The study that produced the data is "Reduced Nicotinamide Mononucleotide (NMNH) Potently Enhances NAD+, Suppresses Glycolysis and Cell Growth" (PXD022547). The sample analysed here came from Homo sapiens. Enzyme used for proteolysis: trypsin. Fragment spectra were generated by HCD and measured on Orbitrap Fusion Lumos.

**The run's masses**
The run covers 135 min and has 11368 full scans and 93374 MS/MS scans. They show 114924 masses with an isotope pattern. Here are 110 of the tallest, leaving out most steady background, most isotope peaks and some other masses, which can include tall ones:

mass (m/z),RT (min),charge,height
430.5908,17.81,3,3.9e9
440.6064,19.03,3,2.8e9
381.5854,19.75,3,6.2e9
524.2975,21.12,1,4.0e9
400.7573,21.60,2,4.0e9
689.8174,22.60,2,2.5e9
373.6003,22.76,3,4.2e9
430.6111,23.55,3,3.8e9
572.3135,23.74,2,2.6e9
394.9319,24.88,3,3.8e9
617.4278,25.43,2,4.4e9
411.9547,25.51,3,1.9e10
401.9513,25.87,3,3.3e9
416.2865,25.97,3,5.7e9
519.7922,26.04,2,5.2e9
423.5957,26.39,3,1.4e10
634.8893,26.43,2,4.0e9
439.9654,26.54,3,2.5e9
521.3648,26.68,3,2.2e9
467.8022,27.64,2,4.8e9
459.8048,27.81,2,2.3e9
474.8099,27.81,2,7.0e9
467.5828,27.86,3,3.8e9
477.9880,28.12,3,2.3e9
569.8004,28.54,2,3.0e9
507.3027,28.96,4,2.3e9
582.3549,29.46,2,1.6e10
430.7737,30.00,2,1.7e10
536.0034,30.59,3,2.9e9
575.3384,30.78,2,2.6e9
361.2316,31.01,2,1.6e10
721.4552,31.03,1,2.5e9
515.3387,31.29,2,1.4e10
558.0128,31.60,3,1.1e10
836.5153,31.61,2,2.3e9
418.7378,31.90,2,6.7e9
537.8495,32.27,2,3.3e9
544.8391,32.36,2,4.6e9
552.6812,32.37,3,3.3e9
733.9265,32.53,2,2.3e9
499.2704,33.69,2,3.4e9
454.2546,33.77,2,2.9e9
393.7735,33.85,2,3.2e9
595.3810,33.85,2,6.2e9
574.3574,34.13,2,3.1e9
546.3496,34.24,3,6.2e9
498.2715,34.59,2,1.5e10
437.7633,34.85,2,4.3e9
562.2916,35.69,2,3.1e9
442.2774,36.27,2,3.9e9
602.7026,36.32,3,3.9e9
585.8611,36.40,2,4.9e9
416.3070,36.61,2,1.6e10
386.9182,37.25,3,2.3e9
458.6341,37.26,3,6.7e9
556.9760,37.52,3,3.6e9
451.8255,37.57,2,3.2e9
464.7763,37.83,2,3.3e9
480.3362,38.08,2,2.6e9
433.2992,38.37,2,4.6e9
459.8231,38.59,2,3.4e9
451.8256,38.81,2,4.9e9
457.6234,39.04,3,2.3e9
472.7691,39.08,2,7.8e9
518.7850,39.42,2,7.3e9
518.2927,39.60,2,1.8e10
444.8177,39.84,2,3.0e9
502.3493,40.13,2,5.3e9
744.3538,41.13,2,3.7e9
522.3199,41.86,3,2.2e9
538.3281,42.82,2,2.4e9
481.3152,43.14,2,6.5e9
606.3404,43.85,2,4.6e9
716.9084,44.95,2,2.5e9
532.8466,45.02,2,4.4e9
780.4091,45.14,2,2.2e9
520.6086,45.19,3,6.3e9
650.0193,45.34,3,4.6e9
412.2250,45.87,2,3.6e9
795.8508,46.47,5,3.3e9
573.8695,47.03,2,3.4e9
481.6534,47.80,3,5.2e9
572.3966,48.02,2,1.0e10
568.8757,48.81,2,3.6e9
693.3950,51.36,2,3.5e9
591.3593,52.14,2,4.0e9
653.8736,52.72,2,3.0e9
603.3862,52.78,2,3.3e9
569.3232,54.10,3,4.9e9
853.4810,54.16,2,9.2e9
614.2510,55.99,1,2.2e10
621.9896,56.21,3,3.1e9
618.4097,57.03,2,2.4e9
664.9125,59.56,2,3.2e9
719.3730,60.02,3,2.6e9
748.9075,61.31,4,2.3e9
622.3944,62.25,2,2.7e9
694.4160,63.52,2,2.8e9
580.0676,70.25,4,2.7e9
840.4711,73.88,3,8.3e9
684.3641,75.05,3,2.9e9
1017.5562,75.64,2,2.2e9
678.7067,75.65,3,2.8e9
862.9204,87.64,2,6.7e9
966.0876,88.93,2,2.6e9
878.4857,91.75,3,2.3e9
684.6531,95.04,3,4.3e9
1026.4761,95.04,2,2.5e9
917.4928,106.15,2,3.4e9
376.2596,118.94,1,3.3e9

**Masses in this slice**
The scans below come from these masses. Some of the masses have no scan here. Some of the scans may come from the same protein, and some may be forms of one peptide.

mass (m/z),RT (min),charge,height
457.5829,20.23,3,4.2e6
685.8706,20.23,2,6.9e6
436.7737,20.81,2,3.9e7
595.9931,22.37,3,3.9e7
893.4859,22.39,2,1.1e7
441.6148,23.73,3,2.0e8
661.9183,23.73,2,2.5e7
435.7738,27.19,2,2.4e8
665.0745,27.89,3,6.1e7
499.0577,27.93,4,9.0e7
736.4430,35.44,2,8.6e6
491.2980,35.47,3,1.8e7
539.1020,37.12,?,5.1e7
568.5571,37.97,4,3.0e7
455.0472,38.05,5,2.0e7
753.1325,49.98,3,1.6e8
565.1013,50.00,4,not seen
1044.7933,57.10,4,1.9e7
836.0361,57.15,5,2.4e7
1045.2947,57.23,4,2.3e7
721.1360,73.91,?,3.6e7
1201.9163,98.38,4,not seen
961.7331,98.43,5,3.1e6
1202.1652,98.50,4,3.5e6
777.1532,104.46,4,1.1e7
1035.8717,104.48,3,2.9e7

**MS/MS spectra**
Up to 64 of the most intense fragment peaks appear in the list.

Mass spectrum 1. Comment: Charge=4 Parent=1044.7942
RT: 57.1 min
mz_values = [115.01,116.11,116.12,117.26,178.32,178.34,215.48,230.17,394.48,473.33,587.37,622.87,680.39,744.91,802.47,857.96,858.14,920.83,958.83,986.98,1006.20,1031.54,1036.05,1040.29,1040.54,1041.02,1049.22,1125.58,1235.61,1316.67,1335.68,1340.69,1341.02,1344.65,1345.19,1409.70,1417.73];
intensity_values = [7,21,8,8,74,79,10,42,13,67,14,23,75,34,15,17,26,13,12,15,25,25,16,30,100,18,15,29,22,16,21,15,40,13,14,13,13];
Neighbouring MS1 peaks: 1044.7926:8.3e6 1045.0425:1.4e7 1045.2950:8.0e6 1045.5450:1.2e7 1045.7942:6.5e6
Top hit: [+229.1629]-GSLGSQGAK[+229.1629]DEPEEELQK[+229.1629]GMGTVEGGDQSNPK[+229.1629]
Conf.: high
Fragment annotation: 230.17 = whole tag; 473.33 = y2; 587.37 = y3; 622.87 = b9(2+); 680.39 = b10(2+); 744.91 = b11(2+); 802.47 = y5; 857.96 = b13(2+); 986.98 = b15(2+); 1006.20 = b23(3+); 1031.54 = y8; 1040.29 = precursor-18(4+); 1040.54 = precursor-17(4+); 1049.22 = b24(3+); 1125.58 = b27(3+); 1335.68 = y21-18(2+); 1344.65 = y21(2+); 1417.73 = y12

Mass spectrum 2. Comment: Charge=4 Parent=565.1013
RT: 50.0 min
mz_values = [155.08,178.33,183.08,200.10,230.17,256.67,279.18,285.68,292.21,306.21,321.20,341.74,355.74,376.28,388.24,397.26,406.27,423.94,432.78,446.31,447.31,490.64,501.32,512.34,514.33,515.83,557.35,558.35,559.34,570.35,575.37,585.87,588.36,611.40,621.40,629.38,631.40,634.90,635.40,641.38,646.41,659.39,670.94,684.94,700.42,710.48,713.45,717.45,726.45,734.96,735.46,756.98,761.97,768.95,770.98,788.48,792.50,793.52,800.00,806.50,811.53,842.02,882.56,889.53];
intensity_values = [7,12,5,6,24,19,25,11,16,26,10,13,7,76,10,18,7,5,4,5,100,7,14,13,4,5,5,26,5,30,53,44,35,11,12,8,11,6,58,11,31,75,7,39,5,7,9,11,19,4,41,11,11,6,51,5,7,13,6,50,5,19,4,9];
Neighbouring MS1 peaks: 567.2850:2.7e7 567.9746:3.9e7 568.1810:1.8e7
Top hit: [+229.1629]-GTISAPGK[+229.1629]VVTAAAQAK[+229.1629]
Conf.: very high
Fragment annotation: 155.08 = internal PG; 200.10 = internal AQ; 230.17 = whole tag; 376.28 = y1; 388.24 = b2; 447.31 = y2; 501.32 = b3; 512.34 = internal PGK[+229.1629]; 557.35 = y13(3+); 558.35 = y3-17; 570.35 = b4-18; 575.37 = y3; 585.87 = b8(2+); 588.36 = b4; 629.38 = y4-17; 631.40 = a5; 635.40 = b9(2+); 641.38 = b5-18; 646.41 = y4; 659.39 = b5; 684.94 = b10(2+); 700.42 = y5-17; 710.48 = internal PGK[+229.1629]VV; 717.45 = y5; 726.45 = b11-18(2+); 735.46 = b11(2+); 761.97 = b12-18(2+); 770.98 = b12(2+); 788.48 = y6; 800.00 = y12(2+); 806.50 = b13(2+); 811.53 = internal PGK[+229.1629]VVT; 842.02 = b14(2+); 889.53 = y7

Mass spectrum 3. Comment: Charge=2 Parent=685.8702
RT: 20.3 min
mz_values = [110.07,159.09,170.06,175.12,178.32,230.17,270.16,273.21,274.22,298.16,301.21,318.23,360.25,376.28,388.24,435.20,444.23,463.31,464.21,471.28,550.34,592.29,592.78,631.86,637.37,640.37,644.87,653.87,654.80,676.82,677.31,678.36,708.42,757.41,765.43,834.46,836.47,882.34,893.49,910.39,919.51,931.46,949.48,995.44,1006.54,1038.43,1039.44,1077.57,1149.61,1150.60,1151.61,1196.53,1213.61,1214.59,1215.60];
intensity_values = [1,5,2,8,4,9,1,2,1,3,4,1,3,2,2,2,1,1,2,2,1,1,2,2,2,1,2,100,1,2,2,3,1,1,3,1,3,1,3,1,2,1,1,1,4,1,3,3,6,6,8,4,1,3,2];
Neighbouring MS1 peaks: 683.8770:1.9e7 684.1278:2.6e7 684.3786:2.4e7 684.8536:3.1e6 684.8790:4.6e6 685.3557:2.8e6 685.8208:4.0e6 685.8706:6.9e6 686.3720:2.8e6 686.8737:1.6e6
Top hit: [+229.1629]-ASM[+15.9949]AGASSSK[+229.1629]
Conf.: high
Fragment annotation: 230.17 = whole tag; 273.21 = a1; 301.21 = b1; 360.25 = a2; 376.28 = y1; 388.24 = b2; 463.31 = y2; 471.28 = b3-64; 550.34 = y3; 637.37 = y4; 653.87 = precursor-64(2+); 708.42 = y5; 757.41 = b7-64; 765.43 = y6; 836.47 = y7; 919.51 = y8-64; 1006.54 = y9-64

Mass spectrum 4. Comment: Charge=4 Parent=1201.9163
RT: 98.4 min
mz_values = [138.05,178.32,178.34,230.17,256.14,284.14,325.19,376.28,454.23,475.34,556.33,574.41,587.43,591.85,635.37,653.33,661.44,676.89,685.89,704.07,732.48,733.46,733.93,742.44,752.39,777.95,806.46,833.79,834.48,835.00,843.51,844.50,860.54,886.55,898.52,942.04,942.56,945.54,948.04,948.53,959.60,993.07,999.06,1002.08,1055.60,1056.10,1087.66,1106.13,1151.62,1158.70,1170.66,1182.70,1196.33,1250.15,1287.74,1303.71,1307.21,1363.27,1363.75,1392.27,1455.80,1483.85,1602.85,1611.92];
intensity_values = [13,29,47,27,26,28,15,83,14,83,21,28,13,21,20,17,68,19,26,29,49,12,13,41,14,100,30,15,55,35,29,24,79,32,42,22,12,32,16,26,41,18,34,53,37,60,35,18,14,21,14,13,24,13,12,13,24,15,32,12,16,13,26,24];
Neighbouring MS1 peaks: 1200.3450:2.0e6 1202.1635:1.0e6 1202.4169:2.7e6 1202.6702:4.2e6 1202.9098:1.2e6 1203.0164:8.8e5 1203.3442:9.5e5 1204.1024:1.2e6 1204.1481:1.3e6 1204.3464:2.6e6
Top hit: [+229.1629]-K[+229.1629]GAGNPQASTLALQSNITQC[+57.0215]LLGQPWPLNEAQVQASVVK[+229.1629]
Conf.: very high
Fragment annotation: 230.17 = whole tag; 256.14 = internal PW-28; 284.14 = internal PW; 325.19 = internal PLN; 376.28 = y1; 454.23 = internal PLNE; 475.34 = y2; 556.33 = b7(2+); 574.41 = y3; 587.43 = b1; 591.85 = b8(2+); 635.37 = b9(2+); 653.33 = internal PLNEAQ; 661.44 = y4; 676.89 = b10-18(2+); 685.89 = b10(2+); 732.48 = y5; 733.93 = b11-17(2+); 742.44 = b11(2+); 777.95 = b12(2+); 806.46 = y13(2+); 834.48 = b13(2+); 843.51 = y6-17; 860.54 = y6; 886.55 = b5; 898.52 = b14(2+); 942.04 = b15(2+); 948.04 = y15(2+); 948.53 = y15(2+) M+1; 959.60 = y7; 999.06 = b16(2+); 1055.60 = b17(2+); 1056.10 = b17(2+) M+1; 1087.66 = y8; 1106.13 = b18(2+); 1158.70 = y9; 1182.70 = b8; 1250.15 = b20(2+); 1287.74 = y10; 1363.27 = b22(2+); 1455.80 = b24(2+); 1483.85 = b11; 1611.92 = y13

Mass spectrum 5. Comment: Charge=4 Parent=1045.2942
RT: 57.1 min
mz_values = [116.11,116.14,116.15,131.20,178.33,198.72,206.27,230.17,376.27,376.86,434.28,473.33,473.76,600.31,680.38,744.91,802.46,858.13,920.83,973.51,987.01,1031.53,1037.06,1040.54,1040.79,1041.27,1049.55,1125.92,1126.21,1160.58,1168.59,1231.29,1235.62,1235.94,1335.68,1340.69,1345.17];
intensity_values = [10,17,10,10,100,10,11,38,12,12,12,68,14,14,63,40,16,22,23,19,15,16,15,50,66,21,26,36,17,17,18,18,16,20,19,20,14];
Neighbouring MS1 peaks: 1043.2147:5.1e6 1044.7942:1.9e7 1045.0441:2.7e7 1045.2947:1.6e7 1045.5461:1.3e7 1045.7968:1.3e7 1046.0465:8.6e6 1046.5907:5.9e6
Top hit: [+229.1629]-GSLGSQGAK[+229.1629]DEPEEELQK[+229.1629]GMGTVEGGDQSNPK[+229.1629] picked at isotope +2
Conf.: high
Fragment annotation: 230.17 = whole tag; 376.27 = y1; 473.33 = y2; 680.38 = b10(2+); 744.91 = b11(2+); 802.46 = y5; 973.51 = y15-17(2+); 987.01 = b15(2+); 1031.53 = y8; 1040.54 = precursor-17(4+); 1040.79 = precursor-17(4+) M+1; 1160.58 = y9; 1335.68 = y21-18(2+)

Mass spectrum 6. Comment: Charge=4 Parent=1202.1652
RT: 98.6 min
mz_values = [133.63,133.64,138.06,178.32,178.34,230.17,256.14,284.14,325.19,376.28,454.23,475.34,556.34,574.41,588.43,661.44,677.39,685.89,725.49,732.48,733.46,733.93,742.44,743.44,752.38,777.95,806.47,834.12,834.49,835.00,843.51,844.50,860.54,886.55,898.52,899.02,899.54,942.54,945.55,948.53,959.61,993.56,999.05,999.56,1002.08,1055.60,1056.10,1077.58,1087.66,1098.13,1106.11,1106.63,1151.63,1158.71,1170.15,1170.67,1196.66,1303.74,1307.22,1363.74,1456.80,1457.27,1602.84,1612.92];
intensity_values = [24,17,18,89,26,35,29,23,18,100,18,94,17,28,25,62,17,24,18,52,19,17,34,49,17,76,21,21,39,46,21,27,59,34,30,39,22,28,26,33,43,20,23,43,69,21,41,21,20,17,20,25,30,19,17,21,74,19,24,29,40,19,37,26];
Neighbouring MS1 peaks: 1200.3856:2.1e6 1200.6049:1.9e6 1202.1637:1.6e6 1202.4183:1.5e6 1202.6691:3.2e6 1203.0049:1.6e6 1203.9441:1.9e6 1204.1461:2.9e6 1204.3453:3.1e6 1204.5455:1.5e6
Top hit: [+229.1629]-K[+229.1629]GAGNPQASTLALQSNITQC[+57.0215]LLGQPWPLNEAQVQASVVK[+229.1629] picked at isotope +1
Conf.: low
Other possibilities: [+229.1629]-K[+229.1629]GAGNPQASTLALQSN[+0.9840]ITQC[+57.0215]LLGQPWPLNEAQVQASVVK[+229.1629] [very low]; [+229.1629]-K[+229.1629]GAGNPQASTLALQ[+0.9840]SNITQC[+57.0215]LLGQPWPLNEAQVQASVVK[+229.1629] [very low]
Deamidation and a 13C precursor both add about 1 Da.
Fragment annotation (first sequence): 230.17 = whole tag; 256.14 = internal PW-28; 284.14 = internal PW; 376.28 = y1; 454.23 = internal PLNE; 475.34 = y2; 556.34 = b7(2+); 574.41 = y3; 661.44 = y4; 677.39 = b10-17(2+); 685.89 = b10(2+); 732.48 = y5; 742.44 = b11(2+); 777.95 = b12(2+); 806.47 = y13(2+); 834.49 = b13(2+); 835.00 = b13(2+) M+1; 843.51 = y6-17; 860.54 = y6; 886.55 = b5; 898.52 = b14(2+); 899.02 = b14(2+) M+1; 959.61 = y7; 999.05 = b16(2+); 999.56 = b16(2+) M+1; 1055.60 = b17(2+); 1056.10 = b17(2+) M+1; 1087.66 = y8; 1106.11 = b18(2+); 1158.71 = y9; 1170.15 = b19(2+)

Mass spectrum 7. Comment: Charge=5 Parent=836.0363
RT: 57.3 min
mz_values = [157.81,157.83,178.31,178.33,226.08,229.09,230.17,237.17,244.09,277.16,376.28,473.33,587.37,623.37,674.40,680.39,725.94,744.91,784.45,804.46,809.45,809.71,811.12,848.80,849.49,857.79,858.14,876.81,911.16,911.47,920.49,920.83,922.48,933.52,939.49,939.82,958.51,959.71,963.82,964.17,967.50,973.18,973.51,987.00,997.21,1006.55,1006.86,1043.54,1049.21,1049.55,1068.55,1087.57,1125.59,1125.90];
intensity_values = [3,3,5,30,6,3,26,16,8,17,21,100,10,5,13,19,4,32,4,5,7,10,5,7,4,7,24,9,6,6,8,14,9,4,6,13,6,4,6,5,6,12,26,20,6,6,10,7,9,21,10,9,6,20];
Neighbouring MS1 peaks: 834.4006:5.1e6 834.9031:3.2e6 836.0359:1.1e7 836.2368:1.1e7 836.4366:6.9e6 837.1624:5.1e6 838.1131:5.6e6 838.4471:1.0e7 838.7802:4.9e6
The same neutral mass as scan 1, in a different charge state and at about the same time. Shared peaks include that scan's b10(2+), b11(2+), b15(2+), b24(3+), y2 and y3.
Top hit: [+229.1629]-GSLGSQGAK[+229.1629]DEPEEELQK[+229.1629]GMGTVEGGDQSNPK[+229.1629]
Conf.: very high
Fragment annotation: 230.17 = whole tag; 237.17 = y2(2+); 244.09 = internal DQ; 376.28 = y1; 473.33 = y2; 587.37 = y3; 674.40 = y4; 680.39 = b10(2+); 744.91 = b11(2+); 784.45 = y5-18; 857.79 = b18(3+); 876.81 = b19(3+); 920.49 = b20(3+); 920.83 = b20(3+) M+1; 922.48 = b14(2+); 939.49 = b21(3+); 939.82 = b21(3+) M+1; 973.18 = b22(3+); 973.51 = y15-17(2+); 987.00 = b15(2+); 1043.54 = b16(2+); 1049.21 = b24(3+); 1049.55 = b24(3+) M+1

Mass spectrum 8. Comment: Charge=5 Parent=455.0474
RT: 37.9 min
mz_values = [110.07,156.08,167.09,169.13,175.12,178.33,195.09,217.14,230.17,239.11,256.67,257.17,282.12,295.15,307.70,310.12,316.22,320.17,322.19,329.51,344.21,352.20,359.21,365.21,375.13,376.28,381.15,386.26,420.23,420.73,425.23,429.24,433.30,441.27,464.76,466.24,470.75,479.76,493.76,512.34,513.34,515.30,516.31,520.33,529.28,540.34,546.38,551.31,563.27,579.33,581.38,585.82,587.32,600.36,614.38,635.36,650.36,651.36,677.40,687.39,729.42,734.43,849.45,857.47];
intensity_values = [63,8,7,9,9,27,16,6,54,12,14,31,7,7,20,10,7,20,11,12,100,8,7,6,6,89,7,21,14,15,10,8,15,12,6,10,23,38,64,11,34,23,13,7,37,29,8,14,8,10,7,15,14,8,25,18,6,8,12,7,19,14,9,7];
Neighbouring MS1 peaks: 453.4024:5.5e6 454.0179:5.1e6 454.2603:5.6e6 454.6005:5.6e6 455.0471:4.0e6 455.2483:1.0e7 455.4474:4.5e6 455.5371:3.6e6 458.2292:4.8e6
Top hit: [+229.1629]-NPVHN[+0.9840]GHALLMQDTHK[+229.1629]
Conf.: very high
Fragment annotation: 110.07 = immonium H; 167.09 = internal GH-28; 195.09 = internal GH; 230.17 = whole tag; 239.11 = internal TH; 257.17 = y2(2+); 307.70 = y3(2+); 310.12 = internal HN[+0.9840]G; 316.22 = a1; 322.19 = internal HAL; 329.51 = b7(3+); 344.21 = b1; 365.21 = y4(2+); 375.13 = internal MQD; 376.28 = y1; 381.15 = internal N[+0.9840]GHA; 420.23 = y5-18(2+); 420.73 = y5-17(2+); 425.23 = b6(2+); 429.24 = y5(2+); 441.27 = b2; 493.76 = b7(2+); 512.34 = a3; 513.34 = y2; 529.28 = b8(2+); 540.34 = b3; 551.31 = y7(2+); 585.82 = b9(2+); 614.38 = y3; 677.40 = b4; 729.42 = y4; 849.45 = b6; 857.47 = y5

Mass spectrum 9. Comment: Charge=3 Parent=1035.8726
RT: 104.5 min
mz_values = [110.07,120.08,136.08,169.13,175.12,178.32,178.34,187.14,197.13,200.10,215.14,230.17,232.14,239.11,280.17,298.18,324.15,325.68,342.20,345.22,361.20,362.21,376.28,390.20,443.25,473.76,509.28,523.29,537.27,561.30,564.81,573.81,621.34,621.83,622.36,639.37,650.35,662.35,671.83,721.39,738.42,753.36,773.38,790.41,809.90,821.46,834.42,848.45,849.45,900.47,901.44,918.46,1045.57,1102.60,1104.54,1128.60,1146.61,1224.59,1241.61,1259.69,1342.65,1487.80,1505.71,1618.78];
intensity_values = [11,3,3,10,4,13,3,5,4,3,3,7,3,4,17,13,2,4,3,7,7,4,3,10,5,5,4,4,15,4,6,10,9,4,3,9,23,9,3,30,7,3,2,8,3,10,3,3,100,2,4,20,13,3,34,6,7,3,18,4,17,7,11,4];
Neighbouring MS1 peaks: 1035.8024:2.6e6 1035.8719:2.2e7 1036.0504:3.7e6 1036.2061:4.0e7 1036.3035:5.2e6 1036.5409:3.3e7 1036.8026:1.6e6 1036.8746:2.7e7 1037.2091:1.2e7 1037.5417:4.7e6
Top hit: [+229.1629]-C[+57.0215]FLAQPVTLLDIYTHWQQTSELGR
Conf.: very high
Fragment annotation: 110.07 = immonium H; 120.08 = immonium F; 136.08 = immonium Y; 169.13 = internal PV-28; 175.12 = y1; 187.14 = internal TL-28; 197.13 = internal PV; 200.10 = internal AQ; 215.14 = internal TL; 230.17 = whole tag; 232.14 = y2; 239.11 = internal TH; 280.17 = internal PVT-18; 298.18 = internal PVT; 324.15 = internal HW; 342.20 = internal LLD; 345.22 = y3; 362.21 = a1; 390.20 = b1; 443.25 = internal TLLD; 509.28 = a2; 537.27 = b2; 561.30 = y5; 622.36 = a3; 639.37 = internal PVTLLD; 650.35 = b3; 662.35 = y6; 671.83 = y11(2+); 721.39 = b4; 753.36 = y12(2+); 773.38 = y7-17; 790.41 = y7; 809.90 = y13(2+); 821.46 = a5; 849.45 = b5; 900.47 = y8-18; 901.44 = y8-17; 918.46 = y8; 1045.57 = b7; 1104.54 = y9; 1128.60 = b8-18; 1146.61 = b8; 1224.59 = y10-17; 1241.61 = y10; 1259.69 = b9; 1342.65 = y11; 1487.80 = b11; 1505.71 = y12; 1618.78 = y13

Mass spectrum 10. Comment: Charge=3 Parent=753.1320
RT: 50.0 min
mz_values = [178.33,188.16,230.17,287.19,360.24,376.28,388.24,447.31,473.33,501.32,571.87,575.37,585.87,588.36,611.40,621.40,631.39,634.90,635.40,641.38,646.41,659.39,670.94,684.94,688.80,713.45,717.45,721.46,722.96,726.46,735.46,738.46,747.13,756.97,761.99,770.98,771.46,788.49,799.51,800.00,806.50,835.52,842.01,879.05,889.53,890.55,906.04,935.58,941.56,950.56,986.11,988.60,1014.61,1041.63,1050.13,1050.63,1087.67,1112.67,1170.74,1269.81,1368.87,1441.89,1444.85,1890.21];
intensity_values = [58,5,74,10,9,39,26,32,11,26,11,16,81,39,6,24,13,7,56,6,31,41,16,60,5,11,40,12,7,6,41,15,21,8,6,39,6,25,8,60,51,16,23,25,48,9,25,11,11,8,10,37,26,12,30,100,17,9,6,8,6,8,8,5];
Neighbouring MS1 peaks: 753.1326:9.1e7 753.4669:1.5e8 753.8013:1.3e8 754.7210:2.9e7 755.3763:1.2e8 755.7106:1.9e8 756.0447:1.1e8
Same neutral mass as scan 2, at another charge and at about the same time. Shared peaks include scan 2's y1, y2, y3, y4, y5, y6, y7 and y12(2+).
Top hit: [+229.1629]-GTISAPGK[+229.1629]VVTAAAQAK[+229.1629]
Conf.: very high
Fragment annotation: 230.17 = whole tag; 287.19 = b1; 360.24 = a2; 376.28 = y1; 388.24 = b2; 447.31 = y2; 473.33 = a3; 501.32 = b3; 575.37 = y3; 585.87 = b8(2+); 588.36 = b4; 635.40 = b9(2+); 641.38 = b5-18; 646.41 = y4; 659.39 = b5; 684.94 = b10(2+); 717.45 = y5; 722.96 = y10(2+); 726.46 = b11-18(2+); 735.46 = b11(2+); 747.13 = precursor-18(3+); 770.98 = b12(2+); 771.46 = y6-17; 788.49 = y6; 800.00 = y12(2+); 806.50 = b13(2+); 835.52 = y13(2+); 842.01 = b14(2+); 879.05 = y14(2+); 889.53 = y7; 906.04 = b15(2+); 935.58 = y15(2+); 941.56 = b16(2+); 986.11 = y16(2+); 988.60 = y8; 1087.67 = y9; 1368.87 = b10

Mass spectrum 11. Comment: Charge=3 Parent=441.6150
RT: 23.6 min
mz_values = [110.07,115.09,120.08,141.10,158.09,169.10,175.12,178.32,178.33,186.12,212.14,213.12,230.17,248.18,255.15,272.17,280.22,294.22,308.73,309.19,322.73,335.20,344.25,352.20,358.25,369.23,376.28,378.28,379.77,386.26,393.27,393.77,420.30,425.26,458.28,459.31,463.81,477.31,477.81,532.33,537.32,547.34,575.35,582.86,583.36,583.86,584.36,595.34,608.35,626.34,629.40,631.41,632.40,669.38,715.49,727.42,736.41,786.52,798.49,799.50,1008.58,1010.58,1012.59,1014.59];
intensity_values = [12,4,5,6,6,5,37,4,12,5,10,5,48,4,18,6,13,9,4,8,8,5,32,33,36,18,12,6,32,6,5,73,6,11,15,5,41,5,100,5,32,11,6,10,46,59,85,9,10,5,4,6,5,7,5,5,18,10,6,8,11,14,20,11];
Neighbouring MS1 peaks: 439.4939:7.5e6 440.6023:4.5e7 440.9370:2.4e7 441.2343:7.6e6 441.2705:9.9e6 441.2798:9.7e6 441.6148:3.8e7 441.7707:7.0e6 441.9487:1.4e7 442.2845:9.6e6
Top hit: [+229.1629]-K[+229.1629]GAAPAPPR
Conf.: very high
Fragment annotation: 158.09 = y1-17; 175.12 = y1; 230.17 = whole tag; 255.15 = y2-17; 272.17 = y2; 294.22 = b1(2+); 322.73 = b2(2+); 352.20 = y3-17; 358.25 = b3(2+); 369.23 = y3; 393.77 = b4(2+); 477.81 = b6(2+); 537.32 = y5; 608.35 = y6; 715.49 = b3; 736.41 = y8; 786.52 = b4

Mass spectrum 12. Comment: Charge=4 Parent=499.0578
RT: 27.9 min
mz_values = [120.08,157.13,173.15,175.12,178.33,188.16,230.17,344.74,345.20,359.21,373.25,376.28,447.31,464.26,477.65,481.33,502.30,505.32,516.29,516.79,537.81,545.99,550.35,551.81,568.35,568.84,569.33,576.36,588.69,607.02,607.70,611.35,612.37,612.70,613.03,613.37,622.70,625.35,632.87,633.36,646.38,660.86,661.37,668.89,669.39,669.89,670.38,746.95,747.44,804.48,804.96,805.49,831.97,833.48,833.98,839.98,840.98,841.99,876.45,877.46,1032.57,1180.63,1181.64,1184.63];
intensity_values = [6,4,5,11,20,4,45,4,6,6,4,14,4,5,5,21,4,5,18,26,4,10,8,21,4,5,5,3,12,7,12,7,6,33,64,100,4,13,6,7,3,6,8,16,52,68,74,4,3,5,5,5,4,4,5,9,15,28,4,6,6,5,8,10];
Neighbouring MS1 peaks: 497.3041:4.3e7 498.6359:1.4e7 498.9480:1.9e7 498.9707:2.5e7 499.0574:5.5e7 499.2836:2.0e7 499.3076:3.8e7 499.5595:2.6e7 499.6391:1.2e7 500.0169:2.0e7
Top hit: [+229.1629]-DK[+229.1629]ASGDVK[+229.1629]EK[+229.1629]
Conf.: high
Fragment annotation: 230.17 = whole tag; 345.20 = b1; 376.28 = y1; 481.33 = y4(2+); 505.32 = y2; 516.79 = b6(2+); 550.35 = y9(3+); 646.38 = y8(2+); 1032.57 = b6

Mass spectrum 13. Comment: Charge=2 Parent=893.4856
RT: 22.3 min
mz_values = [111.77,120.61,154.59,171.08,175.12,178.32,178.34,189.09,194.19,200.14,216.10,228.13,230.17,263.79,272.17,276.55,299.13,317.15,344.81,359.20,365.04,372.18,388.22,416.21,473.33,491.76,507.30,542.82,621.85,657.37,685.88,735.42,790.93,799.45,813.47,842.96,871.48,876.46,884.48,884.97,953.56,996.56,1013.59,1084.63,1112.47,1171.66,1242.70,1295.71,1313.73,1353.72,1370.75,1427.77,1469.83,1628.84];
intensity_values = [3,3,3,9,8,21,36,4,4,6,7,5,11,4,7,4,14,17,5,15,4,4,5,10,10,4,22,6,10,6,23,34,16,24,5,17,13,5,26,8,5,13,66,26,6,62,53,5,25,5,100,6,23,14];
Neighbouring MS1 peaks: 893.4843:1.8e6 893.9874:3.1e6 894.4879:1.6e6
Top hit: TSQVGAASAPAK[+229.1629]ESPR
Conf.: very high
Fragment annotation: 171.08 = b2-18; 175.12 = y1; 189.09 = b2; 200.14 = internal QV-28; 216.10 = internal SQ; 228.13 = internal QV; 230.17 = whole tag; 272.17 = y2; 299.13 = b3-18; 317.15 = b3; 359.20 = y3; 388.22 = a4; 416.21 = b4; 542.82 = y8(2+); 621.85 = y10(2+); 657.37 = y11(2+); 685.88 = y12(2+); 735.42 = y13(2+); 790.93 = y14-17(2+); 799.45 = y14(2+); 842.96 = y15(2+); 884.48 = precursor-18(2+); 884.97 = precursor-17(2+); 996.56 = y7-17; 1013.59 = y7; 1084.63 = y8; 1171.66 = y9; 1242.70 = y10; 1295.71 = y11-18; 1313.73 = y11; 1353.72 = y12-17; 1370.75 = y12; 1427.77 = b13; 1469.83 = y13

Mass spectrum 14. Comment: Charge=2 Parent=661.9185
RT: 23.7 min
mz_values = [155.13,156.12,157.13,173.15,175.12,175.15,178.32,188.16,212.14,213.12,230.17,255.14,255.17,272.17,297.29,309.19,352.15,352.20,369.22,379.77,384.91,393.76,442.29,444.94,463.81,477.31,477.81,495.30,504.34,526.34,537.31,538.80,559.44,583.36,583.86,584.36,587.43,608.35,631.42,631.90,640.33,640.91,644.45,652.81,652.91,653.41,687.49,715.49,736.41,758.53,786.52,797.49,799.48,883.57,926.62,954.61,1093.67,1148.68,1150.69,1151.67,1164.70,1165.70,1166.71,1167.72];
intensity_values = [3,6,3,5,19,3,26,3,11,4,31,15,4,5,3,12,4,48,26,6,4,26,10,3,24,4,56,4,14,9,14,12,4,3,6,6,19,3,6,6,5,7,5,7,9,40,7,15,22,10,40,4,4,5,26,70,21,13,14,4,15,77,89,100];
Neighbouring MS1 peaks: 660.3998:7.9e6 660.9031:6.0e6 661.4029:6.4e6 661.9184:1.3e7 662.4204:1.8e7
Same neutral mass as scan 11, at another charge and at about the same time. The peaks in common include scan 11's b4(2+), b6(2+), y1, y2, y3, y5, y6 and y8.
Top hit: [+229.1629]-K[+229.1629]GAAPAPPR
Conf.: very high
Fragment annotation: 175.12 = y1; 230.17 = whole tag; 255.14 = y2-17; 272.17 = y2; 352.20 = y3-17; 369.22 = y3; 393.76 = b4(2+); 442.29 = b5(2+); 477.81 = b6(2+); 526.34 = b7(2+); 537.31 = y5; 587.43 = b1; 608.35 = y6; 644.45 = b2; 652.91 = precursor-18(2+); 653.41 = precursor-17(2+); 687.49 = a3; 715.49 = b3; 736.41 = y8; 758.53 = a4; 786.52 = b4; 883.57 = b5; 926.62 = a6; 954.61 = b6

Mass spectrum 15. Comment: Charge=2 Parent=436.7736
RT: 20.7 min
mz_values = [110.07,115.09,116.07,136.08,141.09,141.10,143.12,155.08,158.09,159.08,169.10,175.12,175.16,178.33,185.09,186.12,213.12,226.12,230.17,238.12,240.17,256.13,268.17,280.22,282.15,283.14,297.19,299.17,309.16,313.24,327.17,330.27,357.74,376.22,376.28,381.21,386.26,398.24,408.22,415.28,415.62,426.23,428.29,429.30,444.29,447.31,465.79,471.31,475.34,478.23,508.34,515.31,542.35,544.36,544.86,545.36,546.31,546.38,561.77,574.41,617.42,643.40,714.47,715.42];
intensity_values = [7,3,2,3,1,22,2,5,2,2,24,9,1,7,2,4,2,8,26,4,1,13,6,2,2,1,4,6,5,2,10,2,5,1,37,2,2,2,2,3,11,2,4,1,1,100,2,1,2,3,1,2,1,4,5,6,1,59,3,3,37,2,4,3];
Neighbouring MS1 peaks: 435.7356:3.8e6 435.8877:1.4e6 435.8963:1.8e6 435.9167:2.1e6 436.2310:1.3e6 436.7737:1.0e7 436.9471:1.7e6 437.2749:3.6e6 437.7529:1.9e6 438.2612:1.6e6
Top hit: TGPAVAK[+229.1629]
Conf.: high
Fragment annotation: 141.10 = internal PA-28; 155.08 = internal GP; 159.08 = b2; 169.10 = internal PA; 226.12 = internal GPA; 230.17 = whole tag; 238.12 = b3-18; 256.13 = b3; 268.17 = internal PAV; 299.17 = a4; 309.16 = b4-18; 327.17 = b4; 357.74 = y5(2+); 376.28 = y1; 398.24 = a5; 408.22 = b5-18; 426.23 = b5; 429.30 = y2-18; 447.31 = y2; 546.38 = y3; 617.42 = y4; 714.47 = y5

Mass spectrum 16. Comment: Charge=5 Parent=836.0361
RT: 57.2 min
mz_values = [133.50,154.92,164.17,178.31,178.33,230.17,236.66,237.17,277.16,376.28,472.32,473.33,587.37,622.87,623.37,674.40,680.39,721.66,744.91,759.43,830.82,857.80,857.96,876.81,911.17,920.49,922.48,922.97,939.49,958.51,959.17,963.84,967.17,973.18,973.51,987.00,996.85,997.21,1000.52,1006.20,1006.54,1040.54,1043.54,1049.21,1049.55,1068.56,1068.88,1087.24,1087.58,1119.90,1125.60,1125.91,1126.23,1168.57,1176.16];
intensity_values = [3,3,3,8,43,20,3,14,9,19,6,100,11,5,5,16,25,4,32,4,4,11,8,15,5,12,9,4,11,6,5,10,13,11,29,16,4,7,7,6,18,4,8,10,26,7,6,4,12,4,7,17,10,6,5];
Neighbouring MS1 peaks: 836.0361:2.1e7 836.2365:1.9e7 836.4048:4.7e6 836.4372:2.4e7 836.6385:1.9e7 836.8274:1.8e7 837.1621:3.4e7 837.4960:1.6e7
The same precursor as scan 7 and at about the same time. The peaks in common include scan 7's b21(3+), b22(3+), b24(3+), y1, y2, y2(2+), y3 and y4.
Top hit: [+229.1629]-GSLGSQGAK[+229.1629]DEPEEELQK[+229.1629]GMGTVEGGDQSNPK[+229.1629]
Conf.: very high
Fragment annotation: 230.17 = whole tag; 237.17 = y2(2+); 376.28 = y1; 473.33 = y2; 587.37 = y3; 622.87 = b9(2+); 623.37 = b9(2+) M+1; 674.40 = y4; 680.39 = b10(2+); 744.91 = b11(2+); 857.80 = b18(3+); 857.96 = b13(2+); 876.81 = b19(3+); 920.49 = b20(3+); 922.48 = b14(2+); 939.49 = b21(3+); 973.18 = b22(3+); 973.51 = y15-17(2+); 987.00 = b15(2+); 1006.20 = b23(3+); 1006.54 = b23(3+) M+1; 1043.54 = b16(2+); 1049.21 = b24(3+); 1049.55 = b24(3+) M+1

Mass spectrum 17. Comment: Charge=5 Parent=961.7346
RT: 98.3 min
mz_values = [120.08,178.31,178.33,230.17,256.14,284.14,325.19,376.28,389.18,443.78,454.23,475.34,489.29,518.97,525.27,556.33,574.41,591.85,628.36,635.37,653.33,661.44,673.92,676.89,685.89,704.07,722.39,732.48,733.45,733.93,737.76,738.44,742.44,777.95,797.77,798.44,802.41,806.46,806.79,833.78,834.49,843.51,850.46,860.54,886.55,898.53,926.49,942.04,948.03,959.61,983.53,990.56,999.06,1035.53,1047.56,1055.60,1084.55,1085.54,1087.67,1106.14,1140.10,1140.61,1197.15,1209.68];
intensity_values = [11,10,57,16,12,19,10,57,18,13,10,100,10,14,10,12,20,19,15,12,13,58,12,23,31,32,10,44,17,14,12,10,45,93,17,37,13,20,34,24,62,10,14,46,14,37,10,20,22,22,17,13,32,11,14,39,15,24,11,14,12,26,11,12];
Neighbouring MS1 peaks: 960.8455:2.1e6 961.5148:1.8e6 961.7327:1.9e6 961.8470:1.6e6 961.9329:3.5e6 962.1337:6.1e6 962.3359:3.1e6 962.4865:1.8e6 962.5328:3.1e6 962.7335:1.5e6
Same neutral mass as scan 4, at another charge and at about the same time. Shared peaks include that scan's y3, y4, y5, y6, y7, y8, y13(2+) and y15(2+).
Top hit: [+229.1629]-K[+229.1629]GAGNPQASTLALQSNITQC[+57.0215]LLGQPWPLNEAQVQASVVK[+229.1629]
Conf.: very high
Fragment annotation: 230.17 = whole tag; 256.14 = internal PW-28; 284.14 = internal PW; 325.19 = internal PLN; 376.28 = y1; 443.78 = b5(2+); 454.23 = internal PLNE; 475.34 = y2; 525.27 = internal PLNEA; 556.33 = b7(2+); 574.41 = y3; 591.85 = b8(2+); 635.37 = b9(2+); 653.33 = internal PLNEAQ; 661.44 = y4; 676.89 = b10-18(2+); 685.89 = b10(2+); 732.48 = y5; 733.93 = b11-17(2+); 742.44 = b11(2+); 777.95 = b12(2+); 806.46 = y13(2+); 834.49 = b13(2+); 843.51 = y6-17; 860.54 = y6; 886.55 = b5; 898.53 = b14(2+); 942.04 = b15(2+); 948.03 = y15(2+); 959.61 = y7; 990.56 = b16-17(2+); 999.06 = b16(2+); 1055.60 = b17(2+); 1087.67 = y8; 1106.14 = b18(2+)

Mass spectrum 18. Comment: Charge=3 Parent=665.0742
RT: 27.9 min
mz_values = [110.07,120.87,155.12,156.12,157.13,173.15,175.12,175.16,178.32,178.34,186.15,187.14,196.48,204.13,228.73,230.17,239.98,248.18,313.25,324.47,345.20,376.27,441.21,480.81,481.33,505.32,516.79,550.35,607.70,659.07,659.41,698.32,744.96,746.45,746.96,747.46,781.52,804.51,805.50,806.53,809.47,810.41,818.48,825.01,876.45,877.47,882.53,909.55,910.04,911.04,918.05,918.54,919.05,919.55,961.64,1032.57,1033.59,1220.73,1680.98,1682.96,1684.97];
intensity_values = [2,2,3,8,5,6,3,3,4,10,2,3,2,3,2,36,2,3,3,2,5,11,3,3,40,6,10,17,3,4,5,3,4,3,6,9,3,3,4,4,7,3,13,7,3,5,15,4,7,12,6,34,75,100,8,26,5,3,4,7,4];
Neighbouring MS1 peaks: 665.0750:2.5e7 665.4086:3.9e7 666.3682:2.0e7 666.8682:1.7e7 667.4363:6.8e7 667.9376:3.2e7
The same neutral mass as scan 12, in a different charge state and at about the same time. Recurring here: that scan's b1, b6, b6(2+), y1, y2, y4(2+) and y9(3+).
Top hit: [+229.1629]-DK[+229.1629]ASGDVK[+229.1629]EK[+229.1629]
Conf.: very high
Fragment annotation: 230.17 = whole tag; 345.20 = b1; 376.27 = y1; 481.33 = y4(2+); 505.32 = y2; 516.79 = b6(2+); 550.35 = y9(3+); 659.07 = precursor-18(3+); 744.96 = b8(2+); 809.47 = b9(2+); 825.01 = y9(2+); 961.64 = y4; 1032.57 = b6; 1220.73 = y7

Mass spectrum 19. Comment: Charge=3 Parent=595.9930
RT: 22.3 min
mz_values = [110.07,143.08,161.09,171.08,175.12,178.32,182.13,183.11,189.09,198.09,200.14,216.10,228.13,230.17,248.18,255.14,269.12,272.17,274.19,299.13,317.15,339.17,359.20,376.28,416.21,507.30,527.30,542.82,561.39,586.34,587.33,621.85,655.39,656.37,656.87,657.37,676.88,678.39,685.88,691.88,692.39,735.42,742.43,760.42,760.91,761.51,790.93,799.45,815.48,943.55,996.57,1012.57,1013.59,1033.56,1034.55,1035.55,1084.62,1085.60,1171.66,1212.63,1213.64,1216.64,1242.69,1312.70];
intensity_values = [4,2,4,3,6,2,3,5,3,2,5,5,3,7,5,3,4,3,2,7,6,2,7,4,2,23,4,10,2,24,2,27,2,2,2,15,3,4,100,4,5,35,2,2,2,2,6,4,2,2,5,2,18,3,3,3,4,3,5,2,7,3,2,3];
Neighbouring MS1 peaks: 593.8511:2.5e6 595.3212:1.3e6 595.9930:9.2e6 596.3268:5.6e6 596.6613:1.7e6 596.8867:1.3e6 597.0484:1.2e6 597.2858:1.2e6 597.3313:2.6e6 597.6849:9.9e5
Same neutral mass as scan 13, in a different charge state and at about the same time. Shared peaks include scan 13's y8(2+), y9, y10, y10(2+), y11(2+), y12(2+), y13(2+) and y14(2+).
Top hit: TSQVGAASAPAK[+229.1629]ESPR
Conf.: very high
Fragment annotation: 143.08 = internal AA; 161.09 = a2; 171.08 = b2-18; 175.12 = y1; 189.09 = b2; 198.09 = internal SQ-18; 200.14 = internal QV-28; 216.10 = internal SQ; 228.13 = internal QV; 230.17 = whole tag; 255.14 = y2-17; 272.17 = y2; 299.13 = b3-18; 317.15 = b3; 359.20 = y3; 416.21 = b4; 507.30 = y7(2+); 542.82 = y8(2+); 586.34 = y9(2+); 621.85 = y10(2+); 655.39 = internal PAK[+229.1629]E; 657.37 = y11(2+); 676.88 = y12-18(2+); 685.88 = y12(2+); 735.42 = y13(2+); 742.43 = internal PAK[+229.1629]ES; 790.93 = y14-17(2+); 799.45 = y14(2+); 996.57 = y7-17; 1013.59 = y7; 1084.62 = y8; 1171.66 = y9; 1242.69 = y10

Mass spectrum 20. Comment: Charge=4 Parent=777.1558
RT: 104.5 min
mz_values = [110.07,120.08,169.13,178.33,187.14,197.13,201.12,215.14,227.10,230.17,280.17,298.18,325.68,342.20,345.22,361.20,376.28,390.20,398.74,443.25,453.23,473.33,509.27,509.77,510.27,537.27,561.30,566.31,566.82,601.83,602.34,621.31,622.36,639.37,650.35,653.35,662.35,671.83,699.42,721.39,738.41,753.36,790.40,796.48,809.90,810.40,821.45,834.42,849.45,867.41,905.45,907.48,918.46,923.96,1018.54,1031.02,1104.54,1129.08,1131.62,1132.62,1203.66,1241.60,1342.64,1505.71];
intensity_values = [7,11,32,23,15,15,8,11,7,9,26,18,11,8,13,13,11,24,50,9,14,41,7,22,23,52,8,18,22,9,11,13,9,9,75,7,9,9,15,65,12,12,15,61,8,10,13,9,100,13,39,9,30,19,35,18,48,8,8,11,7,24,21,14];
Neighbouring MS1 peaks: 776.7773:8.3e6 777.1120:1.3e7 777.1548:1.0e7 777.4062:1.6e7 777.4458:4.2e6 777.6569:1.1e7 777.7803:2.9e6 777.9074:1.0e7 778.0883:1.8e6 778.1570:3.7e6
Same neutral mass as scan 9, at another charge and at about the same time. Shared peaks include that scan's y8, y9, y10, y11, y11(2+), y12, y12(2+) and y13(2+).
Top hit: [+229.1629]-C[+57.0215]FLAQPVTLLDIYTHWQQTSELGR
Conf.: very high
Fragment annotation: 110.07 = immonium H; 120.08 = immonium F; 169.13 = internal PV-28; 187.14 = internal TL-28; 197.13 = internal PV; 201.12 = internal VT; 215.14 = internal TL; 230.17 = whole tag; 280.17 = internal PVT-18; 298.18 = internal PVT; 342.20 = internal LLD; 345.22 = y3; 390.20 = b1; 443.25 = internal TLLD; 509.27 = a2; 537.27 = b2; 561.30 = y5; 621.31 = y10(2+); 622.36 = a3; 639.37 = internal PVTLLD; 650.35 = b3; 662.35 = y6; 671.83 = y11(2+); 721.39 = b4; 753.36 = y12(2+); 790.40 = y7; 809.90 = y13(2+); 810.40 = y13(2+) M+1; 821.45 = a5; 849.45 = b5; 867.41 = y14(2+); 918.46 = y8; 923.96 = y15(2+); 1031.02 = y17(2+); 1104.54 = y9; 1129.08 = y19(2+); 1241.60 = y10; 1342.64 = y11; 1505.71 = y12

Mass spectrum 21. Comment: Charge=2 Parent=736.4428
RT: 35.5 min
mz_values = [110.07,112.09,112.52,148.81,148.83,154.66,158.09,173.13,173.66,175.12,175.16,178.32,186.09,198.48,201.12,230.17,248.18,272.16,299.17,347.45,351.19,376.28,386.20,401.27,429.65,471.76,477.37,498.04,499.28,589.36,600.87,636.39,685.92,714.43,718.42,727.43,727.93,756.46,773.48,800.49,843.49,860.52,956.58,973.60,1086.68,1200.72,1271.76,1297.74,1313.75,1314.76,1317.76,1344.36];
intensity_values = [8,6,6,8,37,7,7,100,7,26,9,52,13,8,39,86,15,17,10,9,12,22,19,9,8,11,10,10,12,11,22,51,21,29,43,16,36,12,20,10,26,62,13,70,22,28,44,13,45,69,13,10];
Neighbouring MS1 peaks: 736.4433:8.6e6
Top hit: TVANLLSGK[+229.1629]SPR
Conf.: very high
Fragment annotation: 112.09 = immonium R-17; 158.09 = y1-17; 173.13 = a2; 175.12 = y1; 186.09 = internal AN; 201.12 = b2; 230.17 = whole tag; 272.16 = b3; 299.17 = internal ANL; 386.20 = b4; 499.28 = b5; 589.36 = internal SGK[+229.1629]S; 600.87 = b10(2+); 636.39 = y10(2+); 685.92 = y11(2+); 727.93 = precursor-17(2+); 756.46 = y5-17; 773.48 = y5; 843.49 = y6-17; 860.52 = y6; 956.58 = y7-17; 973.60 = y7; 1086.68 = y8; 1200.72 = b10; 1271.76 = y10

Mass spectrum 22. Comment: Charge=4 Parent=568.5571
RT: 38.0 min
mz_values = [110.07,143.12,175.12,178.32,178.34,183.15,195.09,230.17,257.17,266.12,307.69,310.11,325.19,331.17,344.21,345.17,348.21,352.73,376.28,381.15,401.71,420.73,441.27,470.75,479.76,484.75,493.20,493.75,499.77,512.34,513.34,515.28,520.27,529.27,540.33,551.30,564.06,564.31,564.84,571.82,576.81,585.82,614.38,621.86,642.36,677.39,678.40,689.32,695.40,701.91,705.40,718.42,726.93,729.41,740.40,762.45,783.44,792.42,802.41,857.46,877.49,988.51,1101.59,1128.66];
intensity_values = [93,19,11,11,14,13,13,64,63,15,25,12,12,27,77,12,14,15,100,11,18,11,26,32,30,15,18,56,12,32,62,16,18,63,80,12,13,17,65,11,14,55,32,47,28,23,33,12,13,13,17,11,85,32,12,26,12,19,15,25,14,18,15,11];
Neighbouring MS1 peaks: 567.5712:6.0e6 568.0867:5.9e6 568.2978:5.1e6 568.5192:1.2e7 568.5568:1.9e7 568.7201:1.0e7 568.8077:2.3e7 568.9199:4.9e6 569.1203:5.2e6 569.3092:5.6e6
The same neutral mass as scan 8, at another charge and at about the same time. Shared peaks include that scan's y1, y2, y2(2+), y3, y3(2+), y4, y5 and y7(2+).
Top hit: [+229.1629]-NPVHN[+0.9840]GHALLMQDTHK[+229.1629]
Conf.: very high
Fragment annotation: 110.07 = immonium H; 195.09 = internal GH; 230.17 = whole tag; 257.17 = y2(2+); 266.12 = internal GHA; 307.69 = y3(2+); 310.11 = internal HN[+0.9840]G; 344.21 = b1; 376.28 = y1; 381.15 = internal N[+0.9840]GHA; 420.73 = y5-17(2+); 441.27 = b2; 484.75 = b7-18(2+); 493.75 = b7(2+); 512.34 = a3; 513.34 = y2; 520.27 = b8-18(2+); 529.27 = b8(2+); 540.33 = b3; 551.30 = y7(2+); 564.06 = precursor-18(4+); 564.31 = precursor-17(4+); 576.81 = b9-18(2+); 585.82 = b9(2+); 614.38 = y3; 642.36 = b10(2+); 677.39 = b4; 729.41 = y4; 740.40 = y11(2+); 792.42 = b5; 857.46 = y5; 988.51 = y6; 1101.59 = y7

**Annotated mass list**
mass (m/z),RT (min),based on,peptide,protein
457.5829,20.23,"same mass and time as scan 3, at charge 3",[+229.1629]-ASM[+15.9949]AGASSSK[+229.1629],TCOF1
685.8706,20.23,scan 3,[+229.1629]-ASM[+15.9949]AGASSSK[+229.1629],TCOF1
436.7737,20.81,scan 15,TGPAVAK[+229.1629],TCOF1
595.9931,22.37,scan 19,TSQVGAASAPAK[+229.1629]ESPR,TCOF1
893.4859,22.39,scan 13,TSQVGAASAPAK[+229.1629]ESPR,TCOF1
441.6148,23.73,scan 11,[+229.1629]-K[+229.1629]GAAPAPPR,TCOF1
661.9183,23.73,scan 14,[+229.1629]-K[+229.1629]GAAPAPPR,TCOF1
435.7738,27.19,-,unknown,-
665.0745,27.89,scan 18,[+229.1629]-DK[+229.1629]ASGDVK[+229.1629]EK[+229.1629],TCOF1
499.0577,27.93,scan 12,[+229.1629]-DK[+229.1629]ASGDVK[+229.1629]EK[+229.1629],TCOF1
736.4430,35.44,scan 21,TVANLLSGK[+229.1629]SPR,TCOF1
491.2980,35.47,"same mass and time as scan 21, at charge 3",TVANLLSGK[+229.1629]SPR,TCOF1
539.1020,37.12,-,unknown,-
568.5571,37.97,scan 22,[+229.1629]-NPVHN[+0.9840]GHALLMQDTHK[+229.1629],PAPSS1
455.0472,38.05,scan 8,[+229.1629]-NPVHN[+0.9840]GHALLMQDTHK[+229.1629],PAPSS1
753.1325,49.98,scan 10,[+229.1629]-GTISAPGK[+229.1629]VVTAAAQAK[+229.1629],TCOF1
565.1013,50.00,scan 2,[+229.1629]-GTISAPGK[+229.1629]VVTAAAQAK[+229.1629],TCOF1
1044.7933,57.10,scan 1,[+229.1629]-GSLGSQGAK[+229.1629]DEPEEELQK[+229.1629]GMGTVEGGDQSNPK[+229.1629],TCOF1
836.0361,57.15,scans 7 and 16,[+229.1629]-GSLGSQGAK[+229.1629]DEPEEELQK[+229.1629]GMGTVEGGDQSNPK[+229.1629],TCOF1
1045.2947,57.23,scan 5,[+229.1629]-GSLGSQGAK[+229.1629]DEPEEELQK[+229.1629]GMGTVEGGDQSNPK[+229.1629] picked at isotope +2,TCOF1
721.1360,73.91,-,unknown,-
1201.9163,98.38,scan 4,[+229.1629]-K[+229.1629]GAGNPQASTLALQSNITQC[+57.0215]LLGQPWPLNEAQVQASVVK[+229.1629],TCOF1
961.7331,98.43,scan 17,[+229.1629]-K[+229.1629]GAGNPQASTLALQSNITQC[+57.0215]LLGQPWPLNEAQVQASVVK[+229.1629],TCOF1
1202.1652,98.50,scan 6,[+229.1629]-K[+229.1629]GAGNPQASTLALQSNITQC[+57.0215]LLGQPWPLNEAQVQASVVK[+229.1629] picked at isotope +1 (uncertain),TCOF1
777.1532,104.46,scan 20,[+229.1629]-C[+57.0215]FLAQPVTLLDIYTHWQQTSELGR,TCOF1
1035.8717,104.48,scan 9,[+229.1629]-C[+57.0215]FLAQPVTLLDIYTHWQQTSELGR,TCOF1

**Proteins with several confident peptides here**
- Scans 1, 2, 3, 4, 5, 6, 7, 9, 10, 11, 12, 13, 14, 15, 16, 17, 18, 19, 20 and 21: 10 peptides of Treacle protein (TCOF1, Q13428). These scans cover residues 38-61, 147-158, 368-383, 394-400, 449-457, 804-820, 1035-1044, 1279-1317, 1393-1402 and 1406-1437 of its 1488 residues.